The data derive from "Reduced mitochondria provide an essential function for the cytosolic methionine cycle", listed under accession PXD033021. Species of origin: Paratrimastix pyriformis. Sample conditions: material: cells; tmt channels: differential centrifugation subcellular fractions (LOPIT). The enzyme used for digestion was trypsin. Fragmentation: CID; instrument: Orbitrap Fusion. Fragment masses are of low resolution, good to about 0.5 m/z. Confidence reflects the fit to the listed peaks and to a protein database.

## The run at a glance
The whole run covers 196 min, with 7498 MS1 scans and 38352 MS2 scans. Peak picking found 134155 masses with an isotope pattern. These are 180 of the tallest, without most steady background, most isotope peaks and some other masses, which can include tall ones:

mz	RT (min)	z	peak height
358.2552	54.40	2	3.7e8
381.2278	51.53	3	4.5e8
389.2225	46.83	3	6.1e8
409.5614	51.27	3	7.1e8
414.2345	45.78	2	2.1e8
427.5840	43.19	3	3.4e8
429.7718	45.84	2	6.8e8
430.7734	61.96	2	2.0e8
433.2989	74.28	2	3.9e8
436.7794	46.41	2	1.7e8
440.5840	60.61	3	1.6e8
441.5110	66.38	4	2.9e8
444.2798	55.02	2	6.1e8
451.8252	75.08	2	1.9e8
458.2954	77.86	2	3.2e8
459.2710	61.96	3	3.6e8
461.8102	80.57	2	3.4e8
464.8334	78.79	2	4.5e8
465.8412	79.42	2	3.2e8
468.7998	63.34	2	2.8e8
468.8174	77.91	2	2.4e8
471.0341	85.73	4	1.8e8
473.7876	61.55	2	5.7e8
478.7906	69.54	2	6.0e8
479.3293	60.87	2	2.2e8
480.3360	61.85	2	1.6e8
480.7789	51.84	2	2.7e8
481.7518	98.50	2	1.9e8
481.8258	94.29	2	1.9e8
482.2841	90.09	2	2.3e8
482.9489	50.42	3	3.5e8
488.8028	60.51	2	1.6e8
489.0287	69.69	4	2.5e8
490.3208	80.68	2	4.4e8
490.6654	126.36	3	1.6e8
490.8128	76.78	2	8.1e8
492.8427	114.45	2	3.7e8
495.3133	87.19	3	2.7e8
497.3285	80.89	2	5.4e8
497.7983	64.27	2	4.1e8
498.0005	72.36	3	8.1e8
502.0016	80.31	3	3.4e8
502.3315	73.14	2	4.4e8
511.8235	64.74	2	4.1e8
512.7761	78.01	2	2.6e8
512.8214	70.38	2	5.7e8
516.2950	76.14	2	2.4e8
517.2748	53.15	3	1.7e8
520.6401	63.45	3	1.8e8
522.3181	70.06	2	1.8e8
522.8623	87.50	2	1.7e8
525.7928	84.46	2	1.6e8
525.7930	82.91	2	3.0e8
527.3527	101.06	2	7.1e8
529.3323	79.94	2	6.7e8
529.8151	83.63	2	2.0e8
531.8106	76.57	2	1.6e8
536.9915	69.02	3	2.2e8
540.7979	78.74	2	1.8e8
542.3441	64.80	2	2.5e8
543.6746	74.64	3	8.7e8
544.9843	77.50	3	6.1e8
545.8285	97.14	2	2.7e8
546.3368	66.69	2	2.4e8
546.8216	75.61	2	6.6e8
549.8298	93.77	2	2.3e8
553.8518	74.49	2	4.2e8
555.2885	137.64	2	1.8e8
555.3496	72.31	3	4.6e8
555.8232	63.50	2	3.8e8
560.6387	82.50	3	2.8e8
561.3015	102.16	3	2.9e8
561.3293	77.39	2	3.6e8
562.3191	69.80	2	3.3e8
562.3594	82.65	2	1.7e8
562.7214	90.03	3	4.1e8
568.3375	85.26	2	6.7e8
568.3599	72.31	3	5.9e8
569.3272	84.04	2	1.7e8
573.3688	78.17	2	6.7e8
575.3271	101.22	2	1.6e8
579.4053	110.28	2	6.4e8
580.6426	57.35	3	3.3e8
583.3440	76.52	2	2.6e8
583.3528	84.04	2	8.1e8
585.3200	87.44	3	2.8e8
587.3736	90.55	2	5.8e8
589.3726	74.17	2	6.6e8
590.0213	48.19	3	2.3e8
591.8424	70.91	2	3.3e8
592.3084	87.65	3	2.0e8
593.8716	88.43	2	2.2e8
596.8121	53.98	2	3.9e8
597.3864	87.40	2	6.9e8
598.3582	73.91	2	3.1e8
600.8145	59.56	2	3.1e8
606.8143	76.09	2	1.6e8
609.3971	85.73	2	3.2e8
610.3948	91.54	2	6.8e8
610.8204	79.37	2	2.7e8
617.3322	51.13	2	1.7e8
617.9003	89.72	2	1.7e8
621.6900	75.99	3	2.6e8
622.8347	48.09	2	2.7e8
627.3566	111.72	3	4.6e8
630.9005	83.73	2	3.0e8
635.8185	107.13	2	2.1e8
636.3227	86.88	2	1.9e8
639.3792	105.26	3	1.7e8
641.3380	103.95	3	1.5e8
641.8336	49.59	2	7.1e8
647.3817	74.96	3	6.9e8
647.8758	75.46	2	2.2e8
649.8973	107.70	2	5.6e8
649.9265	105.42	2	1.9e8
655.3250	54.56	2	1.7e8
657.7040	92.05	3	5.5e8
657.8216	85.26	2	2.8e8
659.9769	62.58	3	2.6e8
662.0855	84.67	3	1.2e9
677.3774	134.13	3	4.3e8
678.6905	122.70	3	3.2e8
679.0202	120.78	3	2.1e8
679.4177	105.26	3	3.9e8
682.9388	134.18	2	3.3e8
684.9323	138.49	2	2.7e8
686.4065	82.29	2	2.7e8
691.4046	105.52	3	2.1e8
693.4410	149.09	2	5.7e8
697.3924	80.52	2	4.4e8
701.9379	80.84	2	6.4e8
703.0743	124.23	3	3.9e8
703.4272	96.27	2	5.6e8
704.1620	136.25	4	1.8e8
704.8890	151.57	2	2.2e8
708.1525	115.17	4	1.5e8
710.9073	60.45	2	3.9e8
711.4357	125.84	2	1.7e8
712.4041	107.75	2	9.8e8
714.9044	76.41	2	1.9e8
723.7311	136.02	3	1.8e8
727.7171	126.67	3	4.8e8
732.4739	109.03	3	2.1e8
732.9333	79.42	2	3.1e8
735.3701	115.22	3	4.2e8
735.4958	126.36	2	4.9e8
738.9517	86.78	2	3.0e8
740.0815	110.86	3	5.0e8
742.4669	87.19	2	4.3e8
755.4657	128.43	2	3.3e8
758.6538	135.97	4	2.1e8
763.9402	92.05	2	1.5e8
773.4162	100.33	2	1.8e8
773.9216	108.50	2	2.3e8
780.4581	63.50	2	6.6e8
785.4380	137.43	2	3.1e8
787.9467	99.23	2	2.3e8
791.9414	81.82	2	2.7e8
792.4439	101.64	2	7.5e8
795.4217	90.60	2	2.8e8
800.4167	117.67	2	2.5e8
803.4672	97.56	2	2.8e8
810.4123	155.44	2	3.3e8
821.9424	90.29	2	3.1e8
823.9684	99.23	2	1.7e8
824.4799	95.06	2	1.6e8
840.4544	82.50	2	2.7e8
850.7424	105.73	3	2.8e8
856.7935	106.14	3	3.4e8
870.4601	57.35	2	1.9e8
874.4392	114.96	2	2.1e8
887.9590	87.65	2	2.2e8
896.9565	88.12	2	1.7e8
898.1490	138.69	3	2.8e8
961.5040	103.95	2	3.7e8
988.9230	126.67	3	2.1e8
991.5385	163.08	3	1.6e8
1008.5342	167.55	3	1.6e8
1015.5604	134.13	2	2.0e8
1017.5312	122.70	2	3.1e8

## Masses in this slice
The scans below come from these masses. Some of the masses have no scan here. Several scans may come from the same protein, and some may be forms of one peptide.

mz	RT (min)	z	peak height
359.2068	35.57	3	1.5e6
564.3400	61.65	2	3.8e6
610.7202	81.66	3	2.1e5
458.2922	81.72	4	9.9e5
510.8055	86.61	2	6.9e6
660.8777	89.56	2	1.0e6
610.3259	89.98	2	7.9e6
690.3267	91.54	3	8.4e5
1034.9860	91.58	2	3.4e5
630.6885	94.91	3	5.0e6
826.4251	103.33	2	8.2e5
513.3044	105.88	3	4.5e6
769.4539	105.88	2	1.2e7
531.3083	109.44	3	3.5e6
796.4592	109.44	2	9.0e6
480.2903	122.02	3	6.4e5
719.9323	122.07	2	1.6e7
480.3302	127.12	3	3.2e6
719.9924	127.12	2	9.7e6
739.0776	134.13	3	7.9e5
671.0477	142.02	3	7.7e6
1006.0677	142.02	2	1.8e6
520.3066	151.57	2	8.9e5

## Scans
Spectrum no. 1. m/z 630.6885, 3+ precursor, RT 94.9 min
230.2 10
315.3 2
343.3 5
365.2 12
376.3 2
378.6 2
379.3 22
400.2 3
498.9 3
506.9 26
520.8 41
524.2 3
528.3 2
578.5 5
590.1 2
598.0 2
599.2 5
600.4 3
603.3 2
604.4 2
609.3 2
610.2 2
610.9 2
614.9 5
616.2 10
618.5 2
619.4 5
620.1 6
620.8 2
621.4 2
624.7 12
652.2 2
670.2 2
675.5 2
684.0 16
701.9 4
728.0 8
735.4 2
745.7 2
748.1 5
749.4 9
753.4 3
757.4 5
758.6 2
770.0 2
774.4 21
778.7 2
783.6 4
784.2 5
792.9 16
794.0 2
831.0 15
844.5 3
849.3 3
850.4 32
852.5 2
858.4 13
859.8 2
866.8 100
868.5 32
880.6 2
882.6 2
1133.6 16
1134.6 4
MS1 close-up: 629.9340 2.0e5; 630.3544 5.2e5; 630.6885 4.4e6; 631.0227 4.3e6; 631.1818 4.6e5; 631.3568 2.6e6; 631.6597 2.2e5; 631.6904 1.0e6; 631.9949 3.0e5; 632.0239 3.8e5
Sequences that fit:
1. [+229.1629]-LGK[+229.1629]PWPTQMSMR (99%)
Protein: Signal recognition particle receptor subunit beta (PAPYR_1395, A0ABQ8USW6)
Peak identities: 315.3 [a1]; 343.3 [b1]; 379.3 [b3²⁺]; 400.2 [b2]; 520.8 [b5²⁺]; 524.2 [y4]; 610.9 [b7-H2O²⁺]; 620.1 [b7²⁺]; 624.7 [precursor-H2O³⁺]; 652.2 [y5]; 684.0 [b8²⁺]; 749.4 [b9²⁺]; 753.4 [y6]; 757.4 [b3]; 758.6 [b3 iso1]; 774.4 [y11²⁺]; 792.9 [b10²⁺]; 850.4 [y7]; 858.4 [b11²⁺]; 1133.6 [y9]; 1134.6 [y9 iso1]

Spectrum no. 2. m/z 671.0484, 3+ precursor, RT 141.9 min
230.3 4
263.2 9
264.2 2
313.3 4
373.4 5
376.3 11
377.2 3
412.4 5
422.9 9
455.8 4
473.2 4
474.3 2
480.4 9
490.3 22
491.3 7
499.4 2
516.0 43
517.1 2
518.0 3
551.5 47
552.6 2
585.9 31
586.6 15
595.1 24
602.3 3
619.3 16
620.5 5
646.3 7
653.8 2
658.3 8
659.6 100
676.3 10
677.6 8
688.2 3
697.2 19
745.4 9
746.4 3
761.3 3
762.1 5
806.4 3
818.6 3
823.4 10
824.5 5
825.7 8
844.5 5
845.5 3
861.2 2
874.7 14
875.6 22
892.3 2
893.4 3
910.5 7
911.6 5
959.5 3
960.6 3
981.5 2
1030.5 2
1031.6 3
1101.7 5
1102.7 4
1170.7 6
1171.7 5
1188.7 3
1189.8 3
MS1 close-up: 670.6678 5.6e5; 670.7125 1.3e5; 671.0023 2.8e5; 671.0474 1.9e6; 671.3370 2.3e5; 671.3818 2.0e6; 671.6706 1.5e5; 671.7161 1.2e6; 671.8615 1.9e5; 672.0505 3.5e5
Sequences that fit:
1. [+229.1629]-GVLFVVDAASFGENK[+229.1629] (99%)
Protein: Signal recognition particle receptor subunit beta (PAPYR_1395, A0ABQ8USW6)
Peak identities: 376.3 [y1]; 377.2 [y1 iso1]; 422.9 [b6²⁺]; 455.8 [y6²⁺]; 473.2 [y2-NH3]; 480.4 [b7²⁺]; 490.3 [y2]; 499.4 [b3]; 516.0 [b8²⁺]; 551.5 [b9²⁺]; 585.9 [b10-H2O²⁺]; 595.1 [b10²⁺]; 619.3 [y3]; 620.5 [y3 iso1]; 646.3 [b4]; 658.3 [y4-H2O]; 659.6 [b11-H2O²⁺]; 676.3 [y4]; 697.2 [b12²⁺]; 745.4 [b5]; 746.4 [b5 iso1]; 806.4 [y5-NH3]; 818.6 [b14²⁺]; 823.4 [y5]; 824.5 [y5 iso1]; 844.5 [b6]; 893.4 [y6-NH3]; 910.5 [y6]; 911.6 [y6 iso1]; 959.5 [b7]; 981.5 [y7]; 1030.5 [b8]; 1101.7 [b9]; 1102.7 [b9 iso1]; 1188.7 [b10]

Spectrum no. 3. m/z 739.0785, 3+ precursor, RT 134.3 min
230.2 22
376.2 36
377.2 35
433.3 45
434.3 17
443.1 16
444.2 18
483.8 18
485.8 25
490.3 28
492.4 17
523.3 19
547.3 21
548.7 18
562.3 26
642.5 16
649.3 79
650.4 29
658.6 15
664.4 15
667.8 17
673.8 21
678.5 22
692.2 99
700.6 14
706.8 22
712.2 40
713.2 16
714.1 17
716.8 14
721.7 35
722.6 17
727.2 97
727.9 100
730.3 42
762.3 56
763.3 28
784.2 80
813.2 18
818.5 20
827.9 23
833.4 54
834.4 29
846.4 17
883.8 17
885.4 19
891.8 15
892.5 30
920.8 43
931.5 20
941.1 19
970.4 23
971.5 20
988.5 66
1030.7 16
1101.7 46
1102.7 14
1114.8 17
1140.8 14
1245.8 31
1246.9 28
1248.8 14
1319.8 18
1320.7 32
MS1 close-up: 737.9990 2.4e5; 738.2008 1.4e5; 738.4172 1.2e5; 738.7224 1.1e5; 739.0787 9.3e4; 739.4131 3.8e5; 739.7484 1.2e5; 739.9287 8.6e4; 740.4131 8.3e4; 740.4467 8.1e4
Sequences that fit:
1. [+229.1629]-ENLNLSTIMHAISEGK[+229.1629] (99%)
Protein: adenosine deaminase (PAPYR_4924, A0ABQ8UL16)
Peak identities: 376.2 [y1]; 433.3 [y2]; 434.3 [y2 iso1]; 485.8 [y7²⁺]; 562.3 [y3]; 649.3 [y4]; 650.4 [y4 iso1]; 658.6 [y10²⁺]; 692.2 [b10²⁺]; 727.2 [b11²⁺]; 762.3 [y5]; 763.3 [y5 iso1]; 784.2 [b12²⁺]; 818.5 [b13-H2O²⁺]; 827.9 [b13²⁺]; 833.4 [y6]; 834.4 [y6 iso1]; 920.8 [b15²⁺]; 1101.7 [y8]; 1102.7 [y8 iso1]; 1245.8 [b9]; 1246.9 [b9 iso1]

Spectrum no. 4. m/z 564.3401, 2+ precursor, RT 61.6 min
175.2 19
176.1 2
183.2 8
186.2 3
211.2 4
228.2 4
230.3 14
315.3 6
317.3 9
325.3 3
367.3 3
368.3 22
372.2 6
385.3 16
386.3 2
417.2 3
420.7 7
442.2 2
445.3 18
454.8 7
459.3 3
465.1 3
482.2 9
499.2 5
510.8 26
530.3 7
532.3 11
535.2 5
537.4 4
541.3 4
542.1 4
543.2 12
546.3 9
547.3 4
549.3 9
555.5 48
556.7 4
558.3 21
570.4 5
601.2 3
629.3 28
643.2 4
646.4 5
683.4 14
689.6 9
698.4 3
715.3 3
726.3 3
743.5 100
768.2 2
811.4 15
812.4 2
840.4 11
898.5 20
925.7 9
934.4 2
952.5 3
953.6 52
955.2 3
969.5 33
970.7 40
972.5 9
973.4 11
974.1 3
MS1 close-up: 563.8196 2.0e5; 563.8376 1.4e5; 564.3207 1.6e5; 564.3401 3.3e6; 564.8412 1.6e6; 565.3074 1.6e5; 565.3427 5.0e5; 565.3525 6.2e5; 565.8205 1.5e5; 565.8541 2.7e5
Sequences that fit:
1. [+229.1629]-SQLANPIR (99%)
Protein: Signal recognition particle receptor subunit beta (PAPYR_1395, A0ABQ8USW6)
Peak identities: 175.2 [y1]; 317.3 [b1]; 367.3 [y3-H2O]; 368.3 [y3-NH3]; 385.3 [y3]; 386.3 [y3 iso1]; 417.2 [a2]; 445.3 [b2]; 482.2 [y4-NH3]; 499.2 [y4]; 530.3 [a3]; 541.3 [b3-NH3]; 555.5 [precursor-H2O²⁺]; 558.3 [b3]; 570.4 [y5]; 629.3 [b4]; 683.4 [y6]; 726.3 [b5-NH3]; 743.5 [b5]; 811.4 [y7]; 812.4 [y7 iso1]; 840.4 [b6]; 953.6 [b7]

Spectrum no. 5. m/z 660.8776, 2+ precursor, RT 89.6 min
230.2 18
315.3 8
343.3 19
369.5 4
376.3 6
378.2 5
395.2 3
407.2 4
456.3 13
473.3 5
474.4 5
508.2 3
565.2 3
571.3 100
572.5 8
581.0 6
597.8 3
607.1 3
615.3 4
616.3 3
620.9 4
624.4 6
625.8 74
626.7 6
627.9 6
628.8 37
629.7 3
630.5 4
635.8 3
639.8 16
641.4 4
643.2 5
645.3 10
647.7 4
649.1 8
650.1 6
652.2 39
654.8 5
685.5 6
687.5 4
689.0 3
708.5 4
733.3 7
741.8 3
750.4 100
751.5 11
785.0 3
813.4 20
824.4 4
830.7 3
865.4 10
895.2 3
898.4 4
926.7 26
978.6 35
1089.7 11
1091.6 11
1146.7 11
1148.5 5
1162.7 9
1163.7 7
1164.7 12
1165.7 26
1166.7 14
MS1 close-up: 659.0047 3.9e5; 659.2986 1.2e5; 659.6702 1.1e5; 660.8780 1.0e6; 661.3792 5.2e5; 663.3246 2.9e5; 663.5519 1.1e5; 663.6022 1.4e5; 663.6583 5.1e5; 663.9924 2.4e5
Sequences that fit:
1. [+229.1629]-ILDNQIYGR (99%)
Protein: COP9 signalosome complex subunit 2 (PAPYR_6561, A0ABQ8UHK6)
Peak identities: 315.3 [a1]; 343.3 [b1]; 378.2 [y3-NH3]; 395.2 [y3]; 456.3 [b2]; 508.2 [y4]; 571.3 [b3]; 652.2 [precursor-H2O²⁺]; 685.5 [b4]; 733.3 [y6-NH3]; 750.4 [y6]; 751.5 [y6 iso1]; 813.4 [b5]; 865.4 [y7]; 926.7 [b6]; 978.6 [y8]; 1089.7 [b7]; 1146.7 [b8]

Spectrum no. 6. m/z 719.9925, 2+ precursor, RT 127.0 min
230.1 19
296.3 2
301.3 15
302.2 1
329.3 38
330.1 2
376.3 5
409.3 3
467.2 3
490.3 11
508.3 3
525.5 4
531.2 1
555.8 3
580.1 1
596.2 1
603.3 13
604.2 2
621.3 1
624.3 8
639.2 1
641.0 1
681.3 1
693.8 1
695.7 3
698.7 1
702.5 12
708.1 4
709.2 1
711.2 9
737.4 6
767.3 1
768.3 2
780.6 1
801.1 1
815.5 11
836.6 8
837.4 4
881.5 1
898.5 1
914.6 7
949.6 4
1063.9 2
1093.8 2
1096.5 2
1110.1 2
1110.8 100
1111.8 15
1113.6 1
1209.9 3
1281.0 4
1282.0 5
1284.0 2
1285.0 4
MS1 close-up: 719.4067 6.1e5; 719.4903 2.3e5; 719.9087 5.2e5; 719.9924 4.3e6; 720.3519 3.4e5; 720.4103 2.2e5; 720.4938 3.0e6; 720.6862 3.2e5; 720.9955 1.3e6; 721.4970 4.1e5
Sequences that fit:
1. [+229.1629]-VPVVLVLNK[+229.1629] (99%)
Protein: Signal recognition particle receptor subunit beta (PAPYR_1395, A0ABQ8USW6)
Peak identities: 301.3 [a1]; 329.3 [b1]; 376.3 [y1]; 409.3 [b2-NH3]; 490.3 [y2]; 508.3 [b3-NH3]; 525.5 [b3]; 555.8 [y8²⁺]; 603.3 [y3]; 604.2 [y3 iso1]; 624.3 [b4]; 702.5 [y4]; 711.2 [precursor-H2O²⁺]; 737.4 [b5]; 815.5 [y5]; 836.6 [b6]; 837.4 [b6 iso1]; 914.6 [y6]; 949.6 [b7]; 1093.8 [y8-NH3]; 1110.8 [y8]; 1111.8 [y8 iso1]

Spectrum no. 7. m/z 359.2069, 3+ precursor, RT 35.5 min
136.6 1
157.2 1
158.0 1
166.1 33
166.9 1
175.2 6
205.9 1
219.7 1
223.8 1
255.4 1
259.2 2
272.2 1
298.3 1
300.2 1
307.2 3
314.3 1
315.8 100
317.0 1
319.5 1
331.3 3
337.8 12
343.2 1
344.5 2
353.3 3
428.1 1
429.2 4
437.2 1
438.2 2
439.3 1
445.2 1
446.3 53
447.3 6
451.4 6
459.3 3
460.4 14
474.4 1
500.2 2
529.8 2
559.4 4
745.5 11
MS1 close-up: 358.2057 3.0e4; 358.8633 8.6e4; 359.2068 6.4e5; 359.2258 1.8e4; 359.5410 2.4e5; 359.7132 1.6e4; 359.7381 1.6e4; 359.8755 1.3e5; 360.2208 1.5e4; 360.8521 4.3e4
Sequences that fit:
1. [+229.1629]-TDEVARR (80%)
2. [+229.1629]-ASELDRR (10%)
Protein: Signal recognition particle receptor subunit beta (PAPYR_1395, A0ABQ8USW6), if the peptide is right
Peak identities, assuming the first: 166.1 [y2²⁺ or b1²⁺]; 175.2 [y1]; 315.8 [y5²⁺]; 337.8 [b4²⁺]; 353.3 [precursor-H2O³⁺]; 429.2 [b2-NH3]; 446.3 [b2]; 447.3 [b2 iso1]; 451.4 [b6²⁺]; 745.5 [y6 or b5]

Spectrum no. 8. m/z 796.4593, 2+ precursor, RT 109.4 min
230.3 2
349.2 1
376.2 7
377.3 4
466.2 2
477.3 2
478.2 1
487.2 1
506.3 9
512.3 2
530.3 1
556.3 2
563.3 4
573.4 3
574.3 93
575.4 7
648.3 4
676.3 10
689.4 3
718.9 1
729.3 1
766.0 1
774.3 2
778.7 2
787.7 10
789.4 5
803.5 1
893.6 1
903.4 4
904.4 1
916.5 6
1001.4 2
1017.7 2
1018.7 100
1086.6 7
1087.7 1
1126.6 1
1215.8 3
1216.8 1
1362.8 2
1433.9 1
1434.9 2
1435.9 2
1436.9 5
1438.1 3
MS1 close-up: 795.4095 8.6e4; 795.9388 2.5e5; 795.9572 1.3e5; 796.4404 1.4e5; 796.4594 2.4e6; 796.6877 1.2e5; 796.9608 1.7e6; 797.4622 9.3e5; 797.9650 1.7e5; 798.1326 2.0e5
Sequences that fit:
1. [+229.1629]-FEGILNDPTK[+229.1629] (99%)
Protein: COP9 signalosome complex subunit 2 (PAPYR_6561, A0ABQ8UHK6)
Peak identities: 349.2 [a1]; 376.2 [y1]; 477.3 [y2]; 506.3 [b2]; 556.3 [y3-H2O]; 563.3 [b3]; 574.3 [y3]; 575.4 [y3 iso1]; 648.3 [a4]; 676.3 [b4]; 689.4 [y4]; 787.7 [precursor-H2O²⁺]; 789.4 [b5]; 903.4 [b6]; 904.4 [b6 iso1]; 916.5 [y6]; 1001.4 [b7-NH3]; 1018.7 [b7]; 1086.6 [y8]; 1087.7 [y8 iso1]; 1215.8 [y9]; 1216.8 [y9 iso1]

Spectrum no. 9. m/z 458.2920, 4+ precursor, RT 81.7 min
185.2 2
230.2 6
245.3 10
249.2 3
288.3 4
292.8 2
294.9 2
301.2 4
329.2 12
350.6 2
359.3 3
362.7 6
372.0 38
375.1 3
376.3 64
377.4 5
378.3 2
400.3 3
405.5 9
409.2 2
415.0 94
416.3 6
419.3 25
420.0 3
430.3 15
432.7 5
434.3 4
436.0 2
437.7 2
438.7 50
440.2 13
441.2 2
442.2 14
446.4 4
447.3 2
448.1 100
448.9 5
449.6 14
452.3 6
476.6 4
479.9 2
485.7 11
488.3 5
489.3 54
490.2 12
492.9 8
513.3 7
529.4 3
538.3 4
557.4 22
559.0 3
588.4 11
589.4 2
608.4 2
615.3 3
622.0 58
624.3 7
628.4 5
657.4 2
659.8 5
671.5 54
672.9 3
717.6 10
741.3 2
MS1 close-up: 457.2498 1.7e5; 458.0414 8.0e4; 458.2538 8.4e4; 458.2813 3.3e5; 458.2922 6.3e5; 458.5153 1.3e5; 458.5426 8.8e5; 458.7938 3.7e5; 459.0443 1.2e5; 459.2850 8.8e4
Sequences that fit:
1. [+229.1629]-IK[+229.1629]HFEEVIK[+229.1629] (99%)
Protein: COP9 signalosome complex subunit 2 (PAPYR_6561, A0ABQ8UHK6)
Peak identities: 245.3 [y2²⁺]; 329.2 [b4³⁺]; 372.0 [b5³⁺]; 376.3 [y1]; 377.4 [y1 iso1]; 415.0 [b6³⁺ or y5-H2O²⁺]; 419.3 [b3²⁺]; 448.1 [b7³⁺]; 485.7 [b8³⁺]; 489.3 [y2]; 490.2 [y2 iso1]; 492.9 [b4²⁺]; 588.4 [y3]; 589.4 [y3 iso1]; 622.0 [b6²⁺]; 671.5 [b7²⁺]; 717.6 [y4]

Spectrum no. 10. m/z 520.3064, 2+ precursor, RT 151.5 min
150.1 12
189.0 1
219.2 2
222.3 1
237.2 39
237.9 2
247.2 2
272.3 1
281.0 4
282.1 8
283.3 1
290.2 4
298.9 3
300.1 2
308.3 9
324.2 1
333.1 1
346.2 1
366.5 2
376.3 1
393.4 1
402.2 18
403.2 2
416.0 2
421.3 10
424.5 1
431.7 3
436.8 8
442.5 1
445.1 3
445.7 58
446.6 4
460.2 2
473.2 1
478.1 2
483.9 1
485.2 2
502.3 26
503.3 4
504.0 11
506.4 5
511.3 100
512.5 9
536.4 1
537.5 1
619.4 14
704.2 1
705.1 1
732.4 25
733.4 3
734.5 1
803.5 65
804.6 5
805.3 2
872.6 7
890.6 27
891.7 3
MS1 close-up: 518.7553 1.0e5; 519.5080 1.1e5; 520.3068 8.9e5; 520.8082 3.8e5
Sequences that fit:
1. [+229.1629]-YLILASM (99%)
Protein: COP9 signalosome complex subunit 2 (PAPYR_6561, A0ABQ8UHK6)
Peak identities: 150.1 [y1]; 237.2 [y2]; 290.2 [y3-H2O]; 308.3 [y3]; 421.3 [y4]; 506.4 [b2]; 511.3 [precursor-H2O²⁺]; 619.4 [b3]; 732.4 [b4]; 733.4 [b4 iso1]; 803.5 [b5]; 804.6 [b5 iso1]; 872.6 [b6-H2O]; 890.6 [b6]; 891.7 [b6 iso1]

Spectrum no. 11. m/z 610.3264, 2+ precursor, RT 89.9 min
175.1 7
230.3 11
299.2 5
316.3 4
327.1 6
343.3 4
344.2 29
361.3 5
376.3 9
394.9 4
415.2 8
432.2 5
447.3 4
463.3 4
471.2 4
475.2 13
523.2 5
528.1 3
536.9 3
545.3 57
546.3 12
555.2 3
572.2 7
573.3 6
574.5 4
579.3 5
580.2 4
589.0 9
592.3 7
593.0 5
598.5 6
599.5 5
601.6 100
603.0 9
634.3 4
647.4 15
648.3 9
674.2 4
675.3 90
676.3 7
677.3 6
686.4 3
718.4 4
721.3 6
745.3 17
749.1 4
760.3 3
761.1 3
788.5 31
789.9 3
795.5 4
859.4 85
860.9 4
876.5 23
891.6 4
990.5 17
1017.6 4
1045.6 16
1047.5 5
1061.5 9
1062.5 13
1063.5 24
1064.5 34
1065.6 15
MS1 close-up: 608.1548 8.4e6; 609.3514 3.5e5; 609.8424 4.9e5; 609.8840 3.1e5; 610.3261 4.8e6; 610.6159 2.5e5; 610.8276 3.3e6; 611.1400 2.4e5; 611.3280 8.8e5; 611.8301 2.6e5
Sequences that fit:
1. [+229.1629]-NMAEIAWR (99%)
Protein: adenosine deaminase (PAPYR_4924, A0ABQ8UL16)
Peak identities: 175.1 [y1]; 316.3 [a1]; 344.2 [b1]; 361.3 [y2]; 415.2 [y3-NH3]; 432.2 [y3]; 447.3 [a2]; 475.2 [b2]; 545.3 [y4]; 601.6 [precursor-H2O²⁺]; 647.4 [a4]; 675.3 [b4]; 676.3 [b4 iso1]; 745.3 [y6]; 788.5 [b5]; 859.4 [b6]; 876.5 [y7]; 1017.6 [a7]; 1045.6 [b7]

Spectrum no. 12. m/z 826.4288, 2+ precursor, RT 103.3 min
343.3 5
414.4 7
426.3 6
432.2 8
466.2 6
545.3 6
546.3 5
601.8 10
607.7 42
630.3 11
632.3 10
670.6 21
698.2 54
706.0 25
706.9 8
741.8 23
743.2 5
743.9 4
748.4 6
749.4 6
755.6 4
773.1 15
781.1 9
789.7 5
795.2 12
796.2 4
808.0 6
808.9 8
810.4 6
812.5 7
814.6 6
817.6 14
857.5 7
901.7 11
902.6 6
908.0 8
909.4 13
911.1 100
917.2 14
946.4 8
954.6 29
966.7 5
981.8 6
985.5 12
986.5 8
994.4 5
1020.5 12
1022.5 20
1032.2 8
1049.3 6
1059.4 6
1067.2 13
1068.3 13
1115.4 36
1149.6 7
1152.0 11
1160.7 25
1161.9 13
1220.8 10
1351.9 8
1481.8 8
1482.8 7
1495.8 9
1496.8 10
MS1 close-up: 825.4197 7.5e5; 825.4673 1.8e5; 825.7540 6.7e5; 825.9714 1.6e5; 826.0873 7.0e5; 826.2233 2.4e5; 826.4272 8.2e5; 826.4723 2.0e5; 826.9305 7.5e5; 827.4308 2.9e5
Sequences that fit:
1. [+229.1629]-AMAEYNLPVC[+57.0215]VR (90%)
Protein: adenosine deaminase (PAPYR_4924, A0ABQ8UL16)
Peak identities: 432.2 [b2]; 601.8 [y10-H2O²⁺]; 630.3 [y5]; 632.3 [b4]; 817.6 [precursor-H2O²⁺]; 857.5 [y7]; 909.4 [b6]; 1020.5 [y8]; 1022.5 [b7]; 1149.6 [y9]

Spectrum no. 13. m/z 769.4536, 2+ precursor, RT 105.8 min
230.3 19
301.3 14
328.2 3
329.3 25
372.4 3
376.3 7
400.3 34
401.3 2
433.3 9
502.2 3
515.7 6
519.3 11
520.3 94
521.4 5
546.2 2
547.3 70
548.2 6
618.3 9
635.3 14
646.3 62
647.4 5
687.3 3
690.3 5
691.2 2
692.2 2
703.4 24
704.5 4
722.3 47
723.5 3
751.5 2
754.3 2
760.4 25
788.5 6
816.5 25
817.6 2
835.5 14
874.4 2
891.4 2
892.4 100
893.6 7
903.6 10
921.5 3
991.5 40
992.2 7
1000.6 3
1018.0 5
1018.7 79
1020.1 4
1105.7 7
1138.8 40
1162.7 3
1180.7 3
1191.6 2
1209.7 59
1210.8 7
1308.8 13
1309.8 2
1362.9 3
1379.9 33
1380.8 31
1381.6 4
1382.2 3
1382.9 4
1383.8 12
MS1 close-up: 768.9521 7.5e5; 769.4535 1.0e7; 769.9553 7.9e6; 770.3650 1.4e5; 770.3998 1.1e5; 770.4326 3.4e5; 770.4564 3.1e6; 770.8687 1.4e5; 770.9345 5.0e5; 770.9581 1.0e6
Sequences that fit:
1. [+229.1629]-VAFVGLSDSGK[+229.1629] (99%)
Protein: Signal recognition particle receptor subunit beta (PAPYR_1395, A0ABQ8USW6)
Peak identities: 301.3 [a1]; 329.3 [b1]; 372.4 [a2]; 376.3 [y1]; 400.3 [b2]; 401.3 [b2 iso1]; 433.3 [y2]; 519.3 [a3]; 520.3 [y3]; 521.4 [y3 iso1]; 547.3 [b3]; 548.2 [b3 iso1]; 618.3 [y4-NH3 or a4]; 635.3 [y4]; 646.3 [b4]; 647.4 [b4 iso1]; 703.4 [b5]; 722.3 [y5]; 760.4 [precursor-H2O²⁺]; 788.5 [a6]; 816.5 [b6]; 817.6 [b6 iso1]; 835.5 [y6]; 874.4 [y7-H2O]; 892.4 [y7]; 893.6 [y7 iso1]; 903.6 [b7]; 991.5 [y8]; 1000.6 [b8-H2O]; 1018.7 [b8]; 1105.7 [b9]; 1138.8 [y9]; 1162.7 [b10]; 1191.6 [y10-H2O]; 1209.7 [y10]; 1210.8 [y10 iso1]

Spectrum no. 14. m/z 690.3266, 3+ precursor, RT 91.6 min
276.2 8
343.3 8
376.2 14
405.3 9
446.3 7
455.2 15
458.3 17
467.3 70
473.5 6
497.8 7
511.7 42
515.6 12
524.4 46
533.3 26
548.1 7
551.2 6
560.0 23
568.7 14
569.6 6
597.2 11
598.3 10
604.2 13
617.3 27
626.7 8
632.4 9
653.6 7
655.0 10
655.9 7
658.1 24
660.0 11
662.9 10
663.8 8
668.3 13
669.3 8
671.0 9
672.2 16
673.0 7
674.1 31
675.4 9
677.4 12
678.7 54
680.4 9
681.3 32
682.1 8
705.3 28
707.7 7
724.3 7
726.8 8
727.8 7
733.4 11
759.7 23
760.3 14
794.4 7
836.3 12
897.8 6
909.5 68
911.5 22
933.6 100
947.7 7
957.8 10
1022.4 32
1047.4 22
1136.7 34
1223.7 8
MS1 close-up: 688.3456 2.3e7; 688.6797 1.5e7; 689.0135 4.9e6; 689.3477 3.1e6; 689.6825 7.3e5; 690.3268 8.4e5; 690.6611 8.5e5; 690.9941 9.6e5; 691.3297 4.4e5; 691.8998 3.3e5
Sequences that fit:
1. [+229.1629]-MMSQSDINPMTAQETR (99%)
Protein: COP9 signalosome complex subunit 2 (PAPYR_6561, A0ABQ8UHK6)
Peak identities: 276.2 [y2]; 405.3 [y3]; 458.3 [y8-H2O²⁺]; 467.3 [y8²⁺]; 524.4 [y9²⁺]; 533.3 [y4]; 551.2 [a3]; 560.0 [b8-H2O²⁺]; 568.7 [b8²⁺]; 604.2 [y5]; 617.3 [b9²⁺]; 674.1 [b10-H2O²⁺]; 705.3 [y6]; 724.3 [b11-H2O²⁺]; 733.4 [b11²⁺]; 794.4 [b5]; 836.3 [y7]; 909.5 [b6]; 933.6 [y8]; 1022.4 [b7]; 1047.4 [y9]; 1136.7 [b8]

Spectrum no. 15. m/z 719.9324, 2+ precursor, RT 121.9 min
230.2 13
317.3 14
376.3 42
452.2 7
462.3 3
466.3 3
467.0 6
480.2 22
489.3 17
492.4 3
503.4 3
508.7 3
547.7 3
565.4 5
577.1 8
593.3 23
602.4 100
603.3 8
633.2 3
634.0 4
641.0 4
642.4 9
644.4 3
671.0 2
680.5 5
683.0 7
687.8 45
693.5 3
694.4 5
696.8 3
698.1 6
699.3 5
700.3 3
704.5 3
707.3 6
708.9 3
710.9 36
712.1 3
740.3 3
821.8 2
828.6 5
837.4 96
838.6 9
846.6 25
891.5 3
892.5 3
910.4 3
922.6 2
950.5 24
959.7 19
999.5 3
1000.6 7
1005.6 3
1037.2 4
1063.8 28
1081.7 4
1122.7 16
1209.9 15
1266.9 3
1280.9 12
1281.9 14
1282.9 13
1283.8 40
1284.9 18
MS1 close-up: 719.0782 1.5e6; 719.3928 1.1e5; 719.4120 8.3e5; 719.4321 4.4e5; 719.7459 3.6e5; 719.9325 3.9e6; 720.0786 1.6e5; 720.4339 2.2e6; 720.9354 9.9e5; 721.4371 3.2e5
Sequences that fit:
1. [+229.1629]-SYIEDLLK[+229.1629] (99%)
Protein: COP9 signalosome complex subunit 2 (PAPYR_6561, A0ABQ8UHK6)
Peak identities: 317.3 [b1]; 376.3 [y1]; 452.2 [a2]; 462.3 [b2-H2O]; 480.2 [b2]; 489.3 [y2]; 565.4 [a3]; 593.3 [b3]; 602.4 [y3]; 603.3 [y3 iso1]; 694.4 [a4]; 704.5 [b4-H2O]; 710.9 [precursor-H2O²⁺]; 828.6 [y5-H2O]; 837.4 [b5]; 846.6 [y5]; 922.6 [a6]; 950.5 [b6]; 959.7 [y6]; 1063.8 [b7]; 1122.7 [y7]

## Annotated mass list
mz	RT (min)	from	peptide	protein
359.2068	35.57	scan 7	[+229.1629]-TDEVARR (uncertain)	Signal recognition particle receptor subunit beta (A0ABQ8USW6), if the peptide is right
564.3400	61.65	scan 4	[+229.1629]-SQLANPIR	Signal recognition particle receptor subunit beta (A0ABQ8USW6)
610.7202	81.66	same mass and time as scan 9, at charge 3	[+229.1629]-IK[+229.1629]HFEEVIK[+229.1629]	COP9 signalosome complex subunit 2 (A0ABQ8UHK6)
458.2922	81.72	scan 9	[+229.1629]-IK[+229.1629]HFEEVIK[+229.1629]	COP9 signalosome complex subunit 2 (A0ABQ8UHK6)
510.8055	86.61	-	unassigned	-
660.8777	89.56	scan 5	[+229.1629]-ILDNQIYGR	COP9 signalosome complex subunit 2 (A0ABQ8UHK6)
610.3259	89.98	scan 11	[+229.1629]-NMAEIAWR	adenosine deaminase (A0ABQ8UL16)
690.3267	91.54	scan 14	[+229.1629]-MMSQSDINPMTAQETR	COP9 signalosome complex subunit 2 (A0ABQ8UHK6)
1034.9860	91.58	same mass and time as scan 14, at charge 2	[+229.1629]-MMSQSDINPMTAQETR	COP9 signalosome complex subunit 2 (A0ABQ8UHK6)
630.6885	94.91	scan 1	[+229.1629]-LGK[+229.1629]PWPTQMSMR	Signal recognition particle receptor subunit beta (A0ABQ8USW6)
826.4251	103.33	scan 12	[+229.1629]-AMAEYNLPVC[+57.0215]VR	adenosine deaminase (A0ABQ8UL16)
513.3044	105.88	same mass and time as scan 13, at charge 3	[+229.1629]-VAFVGLSDSGK[+229.1629]	Signal recognition particle receptor subunit beta (A0ABQ8USW6)
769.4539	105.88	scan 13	[+229.1629]-VAFVGLSDSGK[+229.1629]	Signal recognition particle receptor subunit beta (A0ABQ8USW6)
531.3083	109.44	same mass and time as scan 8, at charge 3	[+229.1629]-FEGILNDPTK[+229.1629]	COP9 signalosome complex subunit 2 (A0ABQ8UHK6)
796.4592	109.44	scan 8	[+229.1629]-FEGILNDPTK[+229.1629]	COP9 signalosome complex subunit 2 (A0ABQ8UHK6)
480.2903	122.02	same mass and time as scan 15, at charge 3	[+229.1629]-SYIEDLLK[+229.1629]	COP9 signalosome complex subunit 2 (A0ABQ8UHK6)
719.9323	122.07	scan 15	[+229.1629]-SYIEDLLK[+229.1629]	COP9 signalosome complex subunit 2 (A0ABQ8UHK6)
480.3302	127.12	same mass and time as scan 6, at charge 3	[+229.1629]-VPVVLVLNK[+229.1629]	Signal recognition particle receptor subunit beta (A0ABQ8USW6)
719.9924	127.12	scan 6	[+229.1629]-VPVVLVLNK[+229.1629]	Signal recognition particle receptor subunit beta (A0ABQ8USW6)
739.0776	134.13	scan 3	[+229.1629]-ENLNLSTIMHAISEGK[+229.1629]	adenosine deaminase (A0ABQ8UL16)
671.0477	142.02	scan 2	[+229.1629]-GVLFVVDAASFGENK[+229.1629]	Signal recognition particle receptor subunit beta (A0ABQ8USW6)
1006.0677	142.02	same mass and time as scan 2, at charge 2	[+229.1629]-GVLFVVDAASFGENK[+229.1629]	Signal recognition particle receptor subunit beta (A0ABQ8USW6)
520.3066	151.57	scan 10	[+229.1629]-YLILASM	COP9 signalosome complex subunit 2 (A0ABQ8UHK6)

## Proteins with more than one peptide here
- Scans 1, 2, 4, 6 and 13: 5 peptides of Signal recognition particle receptor subunit beta (PAPYR_1395, A0ABQ8USW6). These scans cover residues 34-44, 53-64, 106-120, 141-149 and 231-238 of its 262 residues. Scan 7 may belong here too.
- Scans 3, 11 and 12: 3 peptides of adenosine deaminase (PAPYR_4924, A0ABQ8UL16). These scans cover residues 123-150 and 166-173 of its 885 residues.
- Scans 5, 8, 9, 10, 14 and 15: 6 peptides of COP9 signalosome complex subunit 2 (PAPYR_6561, A0ABQ8UHK6). These scans cover residues 205-213, 434-455, 481-490, 502-509 and 550-558 of its 600 residues.